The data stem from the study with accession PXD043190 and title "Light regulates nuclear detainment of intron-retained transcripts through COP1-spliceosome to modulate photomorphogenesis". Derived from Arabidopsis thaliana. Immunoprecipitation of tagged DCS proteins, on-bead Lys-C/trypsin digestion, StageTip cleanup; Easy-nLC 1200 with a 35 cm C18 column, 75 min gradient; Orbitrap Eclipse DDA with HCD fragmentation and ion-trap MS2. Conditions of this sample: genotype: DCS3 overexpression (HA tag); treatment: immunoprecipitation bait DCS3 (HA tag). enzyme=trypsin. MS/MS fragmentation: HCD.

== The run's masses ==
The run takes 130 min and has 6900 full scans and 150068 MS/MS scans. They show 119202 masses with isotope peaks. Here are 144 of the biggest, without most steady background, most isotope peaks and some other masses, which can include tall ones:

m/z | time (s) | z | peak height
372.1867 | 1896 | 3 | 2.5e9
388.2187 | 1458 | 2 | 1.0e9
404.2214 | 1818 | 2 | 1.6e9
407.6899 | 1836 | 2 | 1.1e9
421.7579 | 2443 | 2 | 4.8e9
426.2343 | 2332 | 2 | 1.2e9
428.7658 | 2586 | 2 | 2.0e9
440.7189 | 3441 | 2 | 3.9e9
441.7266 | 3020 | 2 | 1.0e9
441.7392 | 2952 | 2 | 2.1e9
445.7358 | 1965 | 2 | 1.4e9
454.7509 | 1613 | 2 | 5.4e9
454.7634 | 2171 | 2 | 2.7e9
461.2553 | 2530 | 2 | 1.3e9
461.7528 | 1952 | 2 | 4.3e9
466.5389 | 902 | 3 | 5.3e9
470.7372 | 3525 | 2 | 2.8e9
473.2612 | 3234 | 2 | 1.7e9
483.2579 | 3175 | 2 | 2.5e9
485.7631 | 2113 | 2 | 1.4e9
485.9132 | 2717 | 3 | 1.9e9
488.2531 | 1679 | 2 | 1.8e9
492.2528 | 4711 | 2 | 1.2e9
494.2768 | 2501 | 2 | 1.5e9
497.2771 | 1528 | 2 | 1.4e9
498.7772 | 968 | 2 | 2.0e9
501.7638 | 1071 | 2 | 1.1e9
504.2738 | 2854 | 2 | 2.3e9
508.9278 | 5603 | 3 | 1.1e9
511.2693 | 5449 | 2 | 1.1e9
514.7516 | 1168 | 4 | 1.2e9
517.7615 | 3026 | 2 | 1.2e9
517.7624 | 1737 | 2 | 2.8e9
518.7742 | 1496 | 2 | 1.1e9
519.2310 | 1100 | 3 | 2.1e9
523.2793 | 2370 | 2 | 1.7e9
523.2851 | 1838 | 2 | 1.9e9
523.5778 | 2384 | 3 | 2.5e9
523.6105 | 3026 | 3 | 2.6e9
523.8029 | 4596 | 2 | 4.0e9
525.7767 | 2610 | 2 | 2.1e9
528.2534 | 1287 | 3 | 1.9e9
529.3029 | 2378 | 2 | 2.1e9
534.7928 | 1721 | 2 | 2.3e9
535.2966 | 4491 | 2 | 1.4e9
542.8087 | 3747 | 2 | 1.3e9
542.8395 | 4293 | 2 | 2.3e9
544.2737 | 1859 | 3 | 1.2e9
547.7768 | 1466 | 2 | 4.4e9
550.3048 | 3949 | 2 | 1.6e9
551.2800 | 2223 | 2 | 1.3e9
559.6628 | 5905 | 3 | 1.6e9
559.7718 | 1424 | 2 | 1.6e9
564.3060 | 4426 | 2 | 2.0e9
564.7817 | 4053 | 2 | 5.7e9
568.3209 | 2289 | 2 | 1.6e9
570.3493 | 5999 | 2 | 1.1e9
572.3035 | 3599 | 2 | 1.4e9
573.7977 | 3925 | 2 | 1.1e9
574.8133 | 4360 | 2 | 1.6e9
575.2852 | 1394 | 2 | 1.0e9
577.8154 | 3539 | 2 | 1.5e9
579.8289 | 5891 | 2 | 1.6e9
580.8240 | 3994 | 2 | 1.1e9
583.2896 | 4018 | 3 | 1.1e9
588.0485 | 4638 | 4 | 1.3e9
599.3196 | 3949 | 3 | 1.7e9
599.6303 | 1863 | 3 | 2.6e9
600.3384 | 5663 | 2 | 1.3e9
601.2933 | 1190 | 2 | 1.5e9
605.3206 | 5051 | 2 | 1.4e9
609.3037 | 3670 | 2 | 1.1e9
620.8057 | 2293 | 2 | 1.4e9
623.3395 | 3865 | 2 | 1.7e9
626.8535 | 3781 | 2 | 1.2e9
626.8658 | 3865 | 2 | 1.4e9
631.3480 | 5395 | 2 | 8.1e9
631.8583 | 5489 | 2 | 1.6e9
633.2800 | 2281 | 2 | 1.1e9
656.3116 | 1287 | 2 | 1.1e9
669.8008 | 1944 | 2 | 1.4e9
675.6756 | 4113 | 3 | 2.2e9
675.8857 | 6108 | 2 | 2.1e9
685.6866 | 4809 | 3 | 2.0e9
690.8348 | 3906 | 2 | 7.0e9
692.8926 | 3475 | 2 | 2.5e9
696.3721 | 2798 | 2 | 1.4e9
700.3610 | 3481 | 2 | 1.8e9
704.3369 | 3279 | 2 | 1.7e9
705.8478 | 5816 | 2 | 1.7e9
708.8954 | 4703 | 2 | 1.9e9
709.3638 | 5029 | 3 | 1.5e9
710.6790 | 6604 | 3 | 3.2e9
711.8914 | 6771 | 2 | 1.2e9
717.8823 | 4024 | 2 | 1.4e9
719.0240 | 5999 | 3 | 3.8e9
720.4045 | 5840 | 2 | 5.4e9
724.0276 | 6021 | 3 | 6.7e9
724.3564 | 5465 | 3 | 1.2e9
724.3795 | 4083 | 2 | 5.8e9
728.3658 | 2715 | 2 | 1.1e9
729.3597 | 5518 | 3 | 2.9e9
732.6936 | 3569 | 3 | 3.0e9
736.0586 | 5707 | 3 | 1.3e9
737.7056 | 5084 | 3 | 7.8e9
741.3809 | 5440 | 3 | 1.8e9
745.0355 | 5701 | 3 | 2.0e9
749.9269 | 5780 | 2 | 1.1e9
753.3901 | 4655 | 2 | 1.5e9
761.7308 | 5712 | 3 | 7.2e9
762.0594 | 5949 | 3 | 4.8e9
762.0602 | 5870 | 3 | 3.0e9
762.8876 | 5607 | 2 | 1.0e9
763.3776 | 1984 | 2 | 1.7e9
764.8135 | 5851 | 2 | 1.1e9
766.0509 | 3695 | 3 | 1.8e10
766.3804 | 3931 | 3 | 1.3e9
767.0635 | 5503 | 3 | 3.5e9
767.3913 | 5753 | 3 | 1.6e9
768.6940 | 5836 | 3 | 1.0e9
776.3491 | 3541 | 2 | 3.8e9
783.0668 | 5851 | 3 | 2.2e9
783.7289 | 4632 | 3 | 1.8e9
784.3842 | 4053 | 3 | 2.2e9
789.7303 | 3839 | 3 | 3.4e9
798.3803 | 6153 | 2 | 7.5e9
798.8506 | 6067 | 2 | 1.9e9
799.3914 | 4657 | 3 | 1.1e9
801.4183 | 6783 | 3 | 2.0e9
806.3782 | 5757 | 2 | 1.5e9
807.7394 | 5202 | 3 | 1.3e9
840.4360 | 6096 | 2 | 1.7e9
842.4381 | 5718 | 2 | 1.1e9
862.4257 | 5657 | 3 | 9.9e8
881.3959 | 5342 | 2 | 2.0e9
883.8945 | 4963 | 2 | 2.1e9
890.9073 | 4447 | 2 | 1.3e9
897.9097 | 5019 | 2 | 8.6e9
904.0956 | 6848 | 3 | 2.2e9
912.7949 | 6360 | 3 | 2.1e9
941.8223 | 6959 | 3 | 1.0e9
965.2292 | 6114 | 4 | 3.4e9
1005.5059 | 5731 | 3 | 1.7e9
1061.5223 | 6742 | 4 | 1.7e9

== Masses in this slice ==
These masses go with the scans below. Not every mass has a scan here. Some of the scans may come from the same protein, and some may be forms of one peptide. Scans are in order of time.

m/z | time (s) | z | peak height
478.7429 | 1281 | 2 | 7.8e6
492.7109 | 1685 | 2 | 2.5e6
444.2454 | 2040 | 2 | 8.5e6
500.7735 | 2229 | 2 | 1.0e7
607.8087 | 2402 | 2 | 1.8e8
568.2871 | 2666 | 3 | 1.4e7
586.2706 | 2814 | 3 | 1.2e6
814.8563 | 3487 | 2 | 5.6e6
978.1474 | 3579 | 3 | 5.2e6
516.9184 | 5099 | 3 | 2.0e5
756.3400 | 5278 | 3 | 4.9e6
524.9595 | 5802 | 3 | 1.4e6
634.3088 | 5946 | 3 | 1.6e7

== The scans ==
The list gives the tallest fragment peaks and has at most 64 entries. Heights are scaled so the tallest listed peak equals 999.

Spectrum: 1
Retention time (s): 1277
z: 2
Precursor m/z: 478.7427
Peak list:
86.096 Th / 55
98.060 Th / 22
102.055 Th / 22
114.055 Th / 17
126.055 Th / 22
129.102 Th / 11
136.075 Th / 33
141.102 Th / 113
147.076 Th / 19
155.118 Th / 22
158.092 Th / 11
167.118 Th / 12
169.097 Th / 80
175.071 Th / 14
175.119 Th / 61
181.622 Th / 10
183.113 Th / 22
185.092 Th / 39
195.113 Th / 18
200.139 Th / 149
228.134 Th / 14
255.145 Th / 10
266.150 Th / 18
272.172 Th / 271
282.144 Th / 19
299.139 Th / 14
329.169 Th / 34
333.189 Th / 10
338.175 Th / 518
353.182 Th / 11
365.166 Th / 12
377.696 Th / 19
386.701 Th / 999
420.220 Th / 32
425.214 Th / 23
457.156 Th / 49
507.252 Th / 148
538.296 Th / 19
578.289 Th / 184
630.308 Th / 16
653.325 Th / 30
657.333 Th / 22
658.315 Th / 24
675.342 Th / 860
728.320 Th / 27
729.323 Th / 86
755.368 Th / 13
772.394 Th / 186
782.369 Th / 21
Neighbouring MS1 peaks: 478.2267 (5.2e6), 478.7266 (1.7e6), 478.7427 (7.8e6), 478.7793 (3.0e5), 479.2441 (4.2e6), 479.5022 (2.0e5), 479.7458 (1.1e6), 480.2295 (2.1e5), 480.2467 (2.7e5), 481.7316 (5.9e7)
Explained peaks: 175.119 -> y1; 333.189 -> y3; 420.220 -> y4; 507.252 -> y5; 578.289 -> y6; 675.342 -> y7; 338.175 -> y7++; 772.394 -> y8; 386.701 -> y8++; 114.055 -> b1; 185.092 -> b2; 282.144 -> b3; 782.369 -> b9; 158.092 -> y1-NH3; 657.333 -> y7-H2O; 658.315 -> y7-NH3; 329.169 -> y7-H2O++; 755.368 -> y8-NH3; 377.696 -> y8-H2O++; 141.102 -> internal-AP-CO; 147.076 -> internal-SS-CO; 167.118 -> internal-PP-CO; 169.097 -> internal-AP; 175.071 -> internal-SS; 195.113 -> internal-PP; 266.150 -> internal-APP; 353.182 -> internal-PPAS
Best candidate: [Acetyl]-AAPPASSSAR
Assignment confidence: confident
Source protein: 14-3-3-like protein GF14 phi (GRF4, P46077)

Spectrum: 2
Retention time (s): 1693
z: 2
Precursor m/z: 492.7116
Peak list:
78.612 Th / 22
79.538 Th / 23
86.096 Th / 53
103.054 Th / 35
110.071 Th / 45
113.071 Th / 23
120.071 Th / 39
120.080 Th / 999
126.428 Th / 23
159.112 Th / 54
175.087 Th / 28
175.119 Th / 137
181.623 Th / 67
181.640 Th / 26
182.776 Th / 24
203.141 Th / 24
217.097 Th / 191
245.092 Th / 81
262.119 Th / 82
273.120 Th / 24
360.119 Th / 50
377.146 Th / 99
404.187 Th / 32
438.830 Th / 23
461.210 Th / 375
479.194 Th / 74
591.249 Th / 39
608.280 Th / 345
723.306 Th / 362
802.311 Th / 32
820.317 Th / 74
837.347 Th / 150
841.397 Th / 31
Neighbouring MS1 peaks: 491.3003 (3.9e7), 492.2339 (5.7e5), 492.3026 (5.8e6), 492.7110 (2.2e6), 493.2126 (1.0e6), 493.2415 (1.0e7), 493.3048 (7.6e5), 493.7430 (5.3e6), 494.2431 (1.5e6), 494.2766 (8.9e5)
Explained peaks: 175.119 -> y1; 404.187 -> y3; 461.210 -> y4; 608.280 -> y5; 723.306 -> y6; 837.347 -> y7; 262.119 -> b2; 377.146 -> b3; 273.120 -> y2-NH3; 591.249 -> y5-NH3; 820.317 -> y7-NH3; 245.092 -> b2-NH3; 360.119 -> b3-NH3; 120.080 -> imm F
Best candidate: FNDFGNDR
Assignment confidence: confident
Source protein: Transmembrane CLPTM1 family protein (At5g23575, A0A5S9Y6K4)

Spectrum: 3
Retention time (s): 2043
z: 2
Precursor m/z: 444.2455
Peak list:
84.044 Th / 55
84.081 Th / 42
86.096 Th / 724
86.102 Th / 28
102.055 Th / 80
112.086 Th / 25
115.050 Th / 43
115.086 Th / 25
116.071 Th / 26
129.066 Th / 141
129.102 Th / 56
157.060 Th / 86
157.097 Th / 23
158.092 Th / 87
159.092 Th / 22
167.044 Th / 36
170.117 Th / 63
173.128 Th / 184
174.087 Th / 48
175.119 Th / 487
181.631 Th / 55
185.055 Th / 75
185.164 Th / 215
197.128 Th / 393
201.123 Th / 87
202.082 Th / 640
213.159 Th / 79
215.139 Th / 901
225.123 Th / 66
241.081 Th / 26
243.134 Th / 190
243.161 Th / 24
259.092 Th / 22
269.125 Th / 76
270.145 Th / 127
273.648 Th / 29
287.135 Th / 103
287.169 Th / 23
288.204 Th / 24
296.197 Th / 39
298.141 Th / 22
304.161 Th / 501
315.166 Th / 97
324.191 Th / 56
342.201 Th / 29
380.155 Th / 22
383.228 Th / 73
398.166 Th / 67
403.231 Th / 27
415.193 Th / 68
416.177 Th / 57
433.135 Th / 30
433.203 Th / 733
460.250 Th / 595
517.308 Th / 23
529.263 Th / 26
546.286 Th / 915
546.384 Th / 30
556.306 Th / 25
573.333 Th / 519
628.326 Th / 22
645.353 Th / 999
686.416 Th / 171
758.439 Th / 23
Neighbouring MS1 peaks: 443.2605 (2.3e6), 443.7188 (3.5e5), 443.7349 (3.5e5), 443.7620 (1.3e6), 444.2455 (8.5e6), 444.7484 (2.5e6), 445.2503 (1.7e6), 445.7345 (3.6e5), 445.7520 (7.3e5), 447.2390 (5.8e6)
Explained peaks: 175.119 -> y1; 304.161 -> y2; 433.203 -> y3; 546.286 -> y4; 273.648 -> y4++; 645.353 -> y5; 758.439 -> y6; 243.134 -> b2; 342.201 -> b3; 158.092 -> y1-NH3; 287.135 -> y2-NH3; 415.193 -> y3-H2O; 416.177 -> y3-NH3; 529.263 -> y4-NH3; 628.326 -> y5-NH3; 225.123 -> b2-H2O; 324.191 -> b3-H2O; 102.055 -> a1; 215.139 -> a2; 185.164 -> internal-IV-CO; 213.159 -> internal-IV; 241.081 -> internal-EE-H2O; 259.092 -> internal-EE; 84.044 -> imm E-H2O; 86.096 -> imm L/I; 112.086 -> imm R-NH3
Best candidate: EIVIEER
Assignment confidence: confident
Source protein: Methylthioribose-1-phosphate isomerase (At2g05830, Q9ZUG4)

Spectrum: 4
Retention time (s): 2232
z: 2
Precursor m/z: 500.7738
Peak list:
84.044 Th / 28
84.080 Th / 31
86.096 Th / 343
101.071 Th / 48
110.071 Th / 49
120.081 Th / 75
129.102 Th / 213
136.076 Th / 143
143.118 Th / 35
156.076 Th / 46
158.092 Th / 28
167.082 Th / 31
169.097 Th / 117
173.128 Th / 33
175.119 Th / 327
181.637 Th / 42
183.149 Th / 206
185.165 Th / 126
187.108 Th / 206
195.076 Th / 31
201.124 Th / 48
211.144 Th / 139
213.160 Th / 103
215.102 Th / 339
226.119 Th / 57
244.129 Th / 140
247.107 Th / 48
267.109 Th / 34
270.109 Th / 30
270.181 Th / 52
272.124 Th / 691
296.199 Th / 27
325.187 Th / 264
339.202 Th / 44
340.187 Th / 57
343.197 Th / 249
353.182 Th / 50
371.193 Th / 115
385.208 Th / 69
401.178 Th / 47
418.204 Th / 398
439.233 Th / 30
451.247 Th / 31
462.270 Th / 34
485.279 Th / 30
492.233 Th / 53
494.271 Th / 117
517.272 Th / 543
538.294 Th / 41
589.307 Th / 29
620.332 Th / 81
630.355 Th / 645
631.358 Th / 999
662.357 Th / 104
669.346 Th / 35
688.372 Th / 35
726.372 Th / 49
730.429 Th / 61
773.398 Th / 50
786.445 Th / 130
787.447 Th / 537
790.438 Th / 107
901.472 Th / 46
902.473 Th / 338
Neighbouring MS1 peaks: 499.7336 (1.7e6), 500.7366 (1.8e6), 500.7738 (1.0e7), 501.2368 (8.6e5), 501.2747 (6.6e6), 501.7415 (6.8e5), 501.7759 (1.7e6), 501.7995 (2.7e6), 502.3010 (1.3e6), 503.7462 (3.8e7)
Explained peaks: 175.119 -> y1; 418.204 -> y4; 517.272 -> y5; 630.355 -> y6; 786.445 -> y8; 901.472 -> y9; 215.102 -> b2; 272.124 -> b3; 371.193 -> b4; 158.092 -> y1-NH3; 401.178 -> y4-NH3; 353.182 -> b4-H2O; 187.108 -> a2; 244.129 -> a3; 343.197 -> a4; 185.165 -> internal-VI-CO; 213.160 -> internal-VI; 270.181 -> internal-GVI; 385.208 -> internal-DGVI; 86.096 -> imm L/I
Best candidate: VDGVIVGADR
Assignment confidence: confident
Source protein: Methylthioribose-1-phosphate isomerase (At2g05830, Q9ZUG4)

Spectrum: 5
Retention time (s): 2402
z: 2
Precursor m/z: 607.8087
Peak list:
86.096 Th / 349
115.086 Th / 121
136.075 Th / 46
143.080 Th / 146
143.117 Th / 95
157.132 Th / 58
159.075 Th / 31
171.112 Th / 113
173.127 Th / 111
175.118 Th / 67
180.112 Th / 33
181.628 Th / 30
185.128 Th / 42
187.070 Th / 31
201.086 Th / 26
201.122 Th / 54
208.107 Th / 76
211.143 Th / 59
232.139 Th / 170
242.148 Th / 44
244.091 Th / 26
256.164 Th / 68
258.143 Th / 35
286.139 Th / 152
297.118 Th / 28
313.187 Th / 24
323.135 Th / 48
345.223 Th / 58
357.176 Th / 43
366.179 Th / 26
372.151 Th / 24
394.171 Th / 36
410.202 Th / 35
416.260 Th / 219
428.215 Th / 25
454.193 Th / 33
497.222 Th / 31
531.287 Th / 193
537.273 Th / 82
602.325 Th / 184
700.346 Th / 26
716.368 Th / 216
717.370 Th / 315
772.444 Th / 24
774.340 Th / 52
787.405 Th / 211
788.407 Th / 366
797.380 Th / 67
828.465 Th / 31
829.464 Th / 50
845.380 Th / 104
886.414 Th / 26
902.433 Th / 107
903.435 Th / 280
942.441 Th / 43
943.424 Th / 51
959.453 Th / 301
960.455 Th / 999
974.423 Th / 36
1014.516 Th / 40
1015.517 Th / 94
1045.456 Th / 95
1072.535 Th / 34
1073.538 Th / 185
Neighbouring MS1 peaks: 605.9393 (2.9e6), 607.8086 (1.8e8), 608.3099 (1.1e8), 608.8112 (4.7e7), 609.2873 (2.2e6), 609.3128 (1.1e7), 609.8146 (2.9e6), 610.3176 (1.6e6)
Explained peaks: 175.118 -> y1; 232.139 -> y2; 345.223 -> y3; 602.325 -> y5; 787.405 -> y8; 428.215 -> b3; 357.176 -> y7-NH3++; 410.202 -> b3-H2O; 86.096 -> imm L/I
Best candidate: [Acetyl]-EKQGGAQELGR
Assignment confidence: probable
Source protein: Uncharacterized protein (AN1_LOCUS7707, A0A654ETT7)

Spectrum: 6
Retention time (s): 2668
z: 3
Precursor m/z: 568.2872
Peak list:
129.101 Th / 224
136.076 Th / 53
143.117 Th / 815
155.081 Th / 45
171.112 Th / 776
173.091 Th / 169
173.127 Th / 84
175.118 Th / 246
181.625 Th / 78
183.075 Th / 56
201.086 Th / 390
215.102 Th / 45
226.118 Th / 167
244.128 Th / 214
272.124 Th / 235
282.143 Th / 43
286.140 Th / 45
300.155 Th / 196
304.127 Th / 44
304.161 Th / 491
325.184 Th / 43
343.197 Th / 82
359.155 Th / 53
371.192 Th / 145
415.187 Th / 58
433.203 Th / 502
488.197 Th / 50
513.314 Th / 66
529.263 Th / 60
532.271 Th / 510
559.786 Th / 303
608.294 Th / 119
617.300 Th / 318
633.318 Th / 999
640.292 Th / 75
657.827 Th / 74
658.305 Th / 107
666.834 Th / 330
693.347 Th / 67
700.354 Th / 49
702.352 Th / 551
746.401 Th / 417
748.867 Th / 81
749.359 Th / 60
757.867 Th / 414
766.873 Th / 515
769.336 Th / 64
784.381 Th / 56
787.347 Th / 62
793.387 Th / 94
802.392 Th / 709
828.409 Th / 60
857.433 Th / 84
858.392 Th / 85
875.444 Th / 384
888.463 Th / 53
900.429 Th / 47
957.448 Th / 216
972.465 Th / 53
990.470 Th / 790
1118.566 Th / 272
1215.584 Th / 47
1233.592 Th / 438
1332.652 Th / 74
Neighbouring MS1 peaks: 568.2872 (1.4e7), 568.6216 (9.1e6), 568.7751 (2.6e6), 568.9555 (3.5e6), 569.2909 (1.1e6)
Explained peaks: 175.118 -> y1; 304.161 -> y2; 433.203 -> y3; 532.271 -> y4; 633.318 -> y5; 746.401 -> y6; 875.444 -> y7; 990.470 -> y8; 1118.566 -> y9; 559.786 -> y9++; 1233.592 -> y10; 617.300 -> y10++; 1332.652 -> y11; 666.834 -> y11++; 702.352 -> y12++; 766.873 -> y13++; 802.392 -> y14++; 171.112 -> b2; 300.155 -> b3; 371.192 -> b4; 828.409 -> b8; 957.448 -> b9; 700.354 -> b13++; 857.433 -> y7-H2O; 972.465 -> y8-H2O; 1215.584 -> y10-H2O; 608.294 -> y10-H2O++; 657.827 -> y11-H2O++; 693.347 -> y12-H2O++; 757.867 -> y13-H2O++; 793.387 -> y14-H2O++; 282.143 -> b3-H2O; 143.117 -> a2; 343.197 -> a4; 173.091 -> internal-AE-CO; 183.075 -> internal-AE-H2O; 201.086 -> internal-AE; 215.102 -> internal-VD; 244.128 -> internal-DK; 272.124 -> internal-AEA; 286.140 -> internal-AVD; 359.155 -> internal-DKD; 488.197 -> internal-DKDE
Best candidate: VAEAVDKDELTVEER
Assignment confidence: confident
Source protein: 14-3-3-like protein GF14 phi (GRF4, P46077)

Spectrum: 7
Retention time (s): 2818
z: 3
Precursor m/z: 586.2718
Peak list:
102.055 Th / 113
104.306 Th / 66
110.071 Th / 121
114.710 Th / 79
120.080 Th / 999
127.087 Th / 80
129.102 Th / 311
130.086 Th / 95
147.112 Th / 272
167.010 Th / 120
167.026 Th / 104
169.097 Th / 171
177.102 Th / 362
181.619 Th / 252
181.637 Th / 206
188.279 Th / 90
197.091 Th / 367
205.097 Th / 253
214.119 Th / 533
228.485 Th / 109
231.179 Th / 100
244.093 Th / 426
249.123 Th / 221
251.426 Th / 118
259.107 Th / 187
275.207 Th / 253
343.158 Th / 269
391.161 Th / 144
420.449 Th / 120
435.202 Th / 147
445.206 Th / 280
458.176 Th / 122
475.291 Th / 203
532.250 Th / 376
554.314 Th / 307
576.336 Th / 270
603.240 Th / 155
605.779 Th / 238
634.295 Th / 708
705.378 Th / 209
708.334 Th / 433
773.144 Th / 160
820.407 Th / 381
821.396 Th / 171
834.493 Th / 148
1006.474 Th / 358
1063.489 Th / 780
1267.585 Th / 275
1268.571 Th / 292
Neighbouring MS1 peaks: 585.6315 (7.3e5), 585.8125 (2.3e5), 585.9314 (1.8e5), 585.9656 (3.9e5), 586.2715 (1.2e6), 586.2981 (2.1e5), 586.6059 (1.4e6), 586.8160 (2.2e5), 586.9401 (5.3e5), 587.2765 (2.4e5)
Explained peaks: 147.112 -> y1; 275.207 -> y2; 475.291 -> y4; 576.336 -> y5; 705.378 -> y6; 820.407 -> y7; 1006.474 -> y9; 1063.489 -> y10; 532.250 -> y10++; 605.779 -> y11++; 1267.585 -> y12; 634.295 -> y12++; 214.119 -> b2; 343.158 -> b3; 129.102 -> y1-H2O; 130.086 -> y1-NH3; 197.091 -> b2-NH3; 177.102 -> internal-FG-CO; 205.097 -> internal-FG; 244.093 -> internal-NE; 391.161 -> internal-NEF; 102.055 -> imm E; 120.080 -> imm F
Best candidate: VNEFGFGGEDETAEKK
Assignment confidence: confident
Source protein: Transmembrane CLPTM1 family protein (At5g23575, A0A5S9Y6K4)

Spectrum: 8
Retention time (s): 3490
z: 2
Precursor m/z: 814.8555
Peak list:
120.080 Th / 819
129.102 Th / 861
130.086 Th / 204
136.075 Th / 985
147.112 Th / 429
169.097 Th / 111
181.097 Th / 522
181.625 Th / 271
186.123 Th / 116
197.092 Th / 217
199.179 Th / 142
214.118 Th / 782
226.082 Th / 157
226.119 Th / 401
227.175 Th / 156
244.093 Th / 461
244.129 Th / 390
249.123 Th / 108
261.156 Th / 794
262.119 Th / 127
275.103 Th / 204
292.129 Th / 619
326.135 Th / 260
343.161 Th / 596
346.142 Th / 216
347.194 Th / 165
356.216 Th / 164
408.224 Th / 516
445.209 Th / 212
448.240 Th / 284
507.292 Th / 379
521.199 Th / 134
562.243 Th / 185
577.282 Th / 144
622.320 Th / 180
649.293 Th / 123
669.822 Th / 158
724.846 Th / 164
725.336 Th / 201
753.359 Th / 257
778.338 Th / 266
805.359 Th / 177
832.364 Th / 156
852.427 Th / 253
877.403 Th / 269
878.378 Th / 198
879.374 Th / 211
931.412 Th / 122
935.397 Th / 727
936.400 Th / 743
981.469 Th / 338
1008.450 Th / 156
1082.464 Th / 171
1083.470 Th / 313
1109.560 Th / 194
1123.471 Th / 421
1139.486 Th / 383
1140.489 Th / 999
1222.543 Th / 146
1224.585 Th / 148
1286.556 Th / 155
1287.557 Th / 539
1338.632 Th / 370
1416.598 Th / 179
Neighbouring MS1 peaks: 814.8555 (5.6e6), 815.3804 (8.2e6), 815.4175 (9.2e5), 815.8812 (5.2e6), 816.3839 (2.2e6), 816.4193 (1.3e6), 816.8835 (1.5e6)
Against scan 7, the neutral mass is about 128.10 Da lighter. The peaks in common include scan 7's b2, b3 and y1. Moved by the same mass: that scan's y4 to 347.194 (y3 here), y5 to 448.240 (y4 here), y6 to 577.282 (y5 here), y9 to 878.378 (y8 here), y10 to 935.397 (y9 here).
Explained peaks: 147.112 -> y1; 347.194 -> y3; 448.240 -> y4; 577.282 -> y5; 878.378 -> y8; 935.397 -> y9; 1082.464 -> y10; 1139.486 -> y11; 1286.556 -> y12; 214.118 -> b2; 343.161 -> b3; 129.102 -> y1-H2O; 130.086 -> y1-NH3; 197.092 -> b2-NH3; 326.135 -> b3-NH3; 186.123 -> a2; 226.082 -> internal-GGE-H2O; 244.093 -> internal-GGE; 262.119 -> internal-GFG; 120.080 -> imm F; 879.374 -> y8 13C; 936.400 -> y9 13C
Best candidate: VNEFGFGGEDETAEK
Assignment confidence: confident
Source protein: Transmembrane CLPTM1 family protein (At5g23575, A0A5S9Y6K4)

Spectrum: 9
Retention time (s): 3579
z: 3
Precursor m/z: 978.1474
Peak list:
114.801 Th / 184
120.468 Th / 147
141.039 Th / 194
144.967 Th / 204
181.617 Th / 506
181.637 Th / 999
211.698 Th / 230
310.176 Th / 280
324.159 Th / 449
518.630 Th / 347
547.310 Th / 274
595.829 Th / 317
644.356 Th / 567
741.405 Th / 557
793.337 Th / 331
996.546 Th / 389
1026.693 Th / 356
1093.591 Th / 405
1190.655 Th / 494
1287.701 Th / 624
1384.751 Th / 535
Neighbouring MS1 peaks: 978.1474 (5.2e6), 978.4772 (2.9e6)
Explained peaks: 996.546 -> y9; 1093.591 -> y10; 547.310 -> y10++; 1190.655 -> y11; 595.829 -> y11++; 1287.701 -> y12; 644.356 -> y12++; 1384.751 -> y13; 741.405 -> y14++
Best candidate: ASSSNPPEPESSSPPPPPPPPQPLASQQK
Assignment confidence: possible
Source protein: Peptidyl-prolyl cis-trans isomerase FKBP17-2, chloroplastic (FKBP17-2, Q9LDY5), if the peptide is right

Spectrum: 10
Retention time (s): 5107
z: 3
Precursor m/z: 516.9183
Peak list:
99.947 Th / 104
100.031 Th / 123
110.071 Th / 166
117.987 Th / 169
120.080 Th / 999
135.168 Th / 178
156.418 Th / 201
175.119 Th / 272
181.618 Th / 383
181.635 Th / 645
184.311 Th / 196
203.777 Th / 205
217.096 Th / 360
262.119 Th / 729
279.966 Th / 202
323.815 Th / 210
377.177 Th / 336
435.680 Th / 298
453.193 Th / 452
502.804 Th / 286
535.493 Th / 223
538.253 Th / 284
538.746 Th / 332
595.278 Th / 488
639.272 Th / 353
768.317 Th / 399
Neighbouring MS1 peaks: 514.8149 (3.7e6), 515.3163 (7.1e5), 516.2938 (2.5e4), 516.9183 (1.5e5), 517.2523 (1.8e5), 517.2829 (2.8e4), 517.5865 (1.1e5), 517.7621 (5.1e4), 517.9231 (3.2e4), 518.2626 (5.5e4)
Explained peaks: 175.119 -> y1; 377.177 -> y3; 639.272 -> y5; 768.317 -> y6; 453.193 -> y7++; 538.253 -> y9++; 262.119 -> b2; 110.071 -> imm H; 120.080 -> imm F
Best candidate: FNVLGLHEFDSDR
Assignment confidence: confident
Source protein: Phospholipid-transporting ATPase 1 (ALA1, P98204)

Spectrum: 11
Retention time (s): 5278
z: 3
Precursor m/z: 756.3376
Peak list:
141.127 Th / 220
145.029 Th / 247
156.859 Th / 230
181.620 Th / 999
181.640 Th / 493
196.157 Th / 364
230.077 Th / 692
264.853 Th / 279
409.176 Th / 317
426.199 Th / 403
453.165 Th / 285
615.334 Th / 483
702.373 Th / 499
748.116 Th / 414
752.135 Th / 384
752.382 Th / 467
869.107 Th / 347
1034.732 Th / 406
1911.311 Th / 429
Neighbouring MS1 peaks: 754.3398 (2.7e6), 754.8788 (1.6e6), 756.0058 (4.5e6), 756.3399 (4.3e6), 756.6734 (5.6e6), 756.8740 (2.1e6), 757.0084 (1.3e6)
Explained peaks: 615.334 -> y5; 702.373 -> y6; 230.077 -> b2; 426.199 -> b4-H2O
Best candidate: DNLTLWTSDM[Oxidation]QDESPEEIK
Assignment confidence: possible
Source protein: 14-3-3-like protein GF14 phi (GRF4, P46077), if the peptide is right

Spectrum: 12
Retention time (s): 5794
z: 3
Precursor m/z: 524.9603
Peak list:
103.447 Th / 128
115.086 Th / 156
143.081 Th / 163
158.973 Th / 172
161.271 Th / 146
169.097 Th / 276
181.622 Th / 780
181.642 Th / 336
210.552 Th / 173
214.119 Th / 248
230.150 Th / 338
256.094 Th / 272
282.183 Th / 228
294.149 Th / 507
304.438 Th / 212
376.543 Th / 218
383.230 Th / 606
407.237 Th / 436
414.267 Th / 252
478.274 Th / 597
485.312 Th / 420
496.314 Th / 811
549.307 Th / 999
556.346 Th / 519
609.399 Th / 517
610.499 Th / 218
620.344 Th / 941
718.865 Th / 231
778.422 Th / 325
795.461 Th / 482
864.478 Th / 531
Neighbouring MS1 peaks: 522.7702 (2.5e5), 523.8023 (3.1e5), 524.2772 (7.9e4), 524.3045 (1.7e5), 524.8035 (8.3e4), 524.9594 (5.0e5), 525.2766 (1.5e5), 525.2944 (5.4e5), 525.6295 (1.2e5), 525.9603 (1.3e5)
Explained peaks: 294.149 -> y2; 407.237 -> y3; 478.274 -> y4; 549.307 -> y5; 620.344 -> y6; 778.422 -> y8; 282.183 -> b3; 383.230 -> b4; 496.314 -> b5; 609.399 -> b6; 795.461 -> b8; 230.150 -> y2-CH4SO; 485.312 -> y5-CH4SO; 556.346 -> y6-CH4SO; 864.478 -> b9-H2O; 115.086 -> internal-AA-CO; 143.081 -> internal-AA; 169.097 -> internal-PA; 214.119 -> internal-AAA
Best candidate: IPATLIADSAAAALM[Oxidation]K
Assignment confidence: confident
Source protein: Methylthioribose-1-phosphate isomerase (At2g05830, Q9ZUG4)

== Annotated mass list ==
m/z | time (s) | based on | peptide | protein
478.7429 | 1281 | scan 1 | [Acetyl]-AAPPASSSAR | GRF4
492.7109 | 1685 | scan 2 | FNDFGNDR | Transmembrane CLPTM1 family protein (A0A5S9Y6K4)
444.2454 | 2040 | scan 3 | EIVIEER | At2g05830
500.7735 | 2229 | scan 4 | VDGVIVGADR | At2g05830
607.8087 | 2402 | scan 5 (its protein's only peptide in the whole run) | [Acetyl]-EKQGGAQELGR | Uncharacterized protein (A0A654ETT7) (rests on one peptide)
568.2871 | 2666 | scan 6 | VAEAVDKDELTVEER | GRF4
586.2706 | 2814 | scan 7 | VNEFGFGGEDETAEKK | Transmembrane CLPTM1 family protein (A0A5S9Y6K4)
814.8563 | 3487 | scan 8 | VNEFGFGGEDETAEK | Transmembrane CLPTM1 family protein (A0A5S9Y6K4)
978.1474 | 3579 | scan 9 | ASSSNPPEPESSSPPPPPPPPQPLASQQK (uncertain) | FKBP17-2, if the peptide is right
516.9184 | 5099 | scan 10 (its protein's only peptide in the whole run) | FNVLGLHEFDSDR | ALA1 (rests on one peptide)
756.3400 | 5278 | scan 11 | DNLTLWTSDM[Oxidation]QDESPEEIK (uncertain) | GRF4, if the peptide is right
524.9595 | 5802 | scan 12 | IPATLIADSAAAALM[Oxidation]K | At2g05830
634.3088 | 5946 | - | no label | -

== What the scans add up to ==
- Scans 1 and 6: 2 peptides of 14-3-3-like protein GF14 phi (GRF4, P46077). These scans cover residues 2-11 and 37-51 of its 267 residues. Scan 11 may belong here too.
- Scans 2, 7 and 8: 3 peptides of Transmembrane CLPTM1 family protein (At5g23575, A0A5S9Y6K4). These scans cover residues 87-94 and 565-580 of its 593 residues.
- Scans 3, 4 and 12: 3 peptides of Methylthioribose-1-phosphate isomerase (At2g05830, Q9ZUG4). These scans cover residues 226-241, 245-254 and 299-305 of its 374 residues.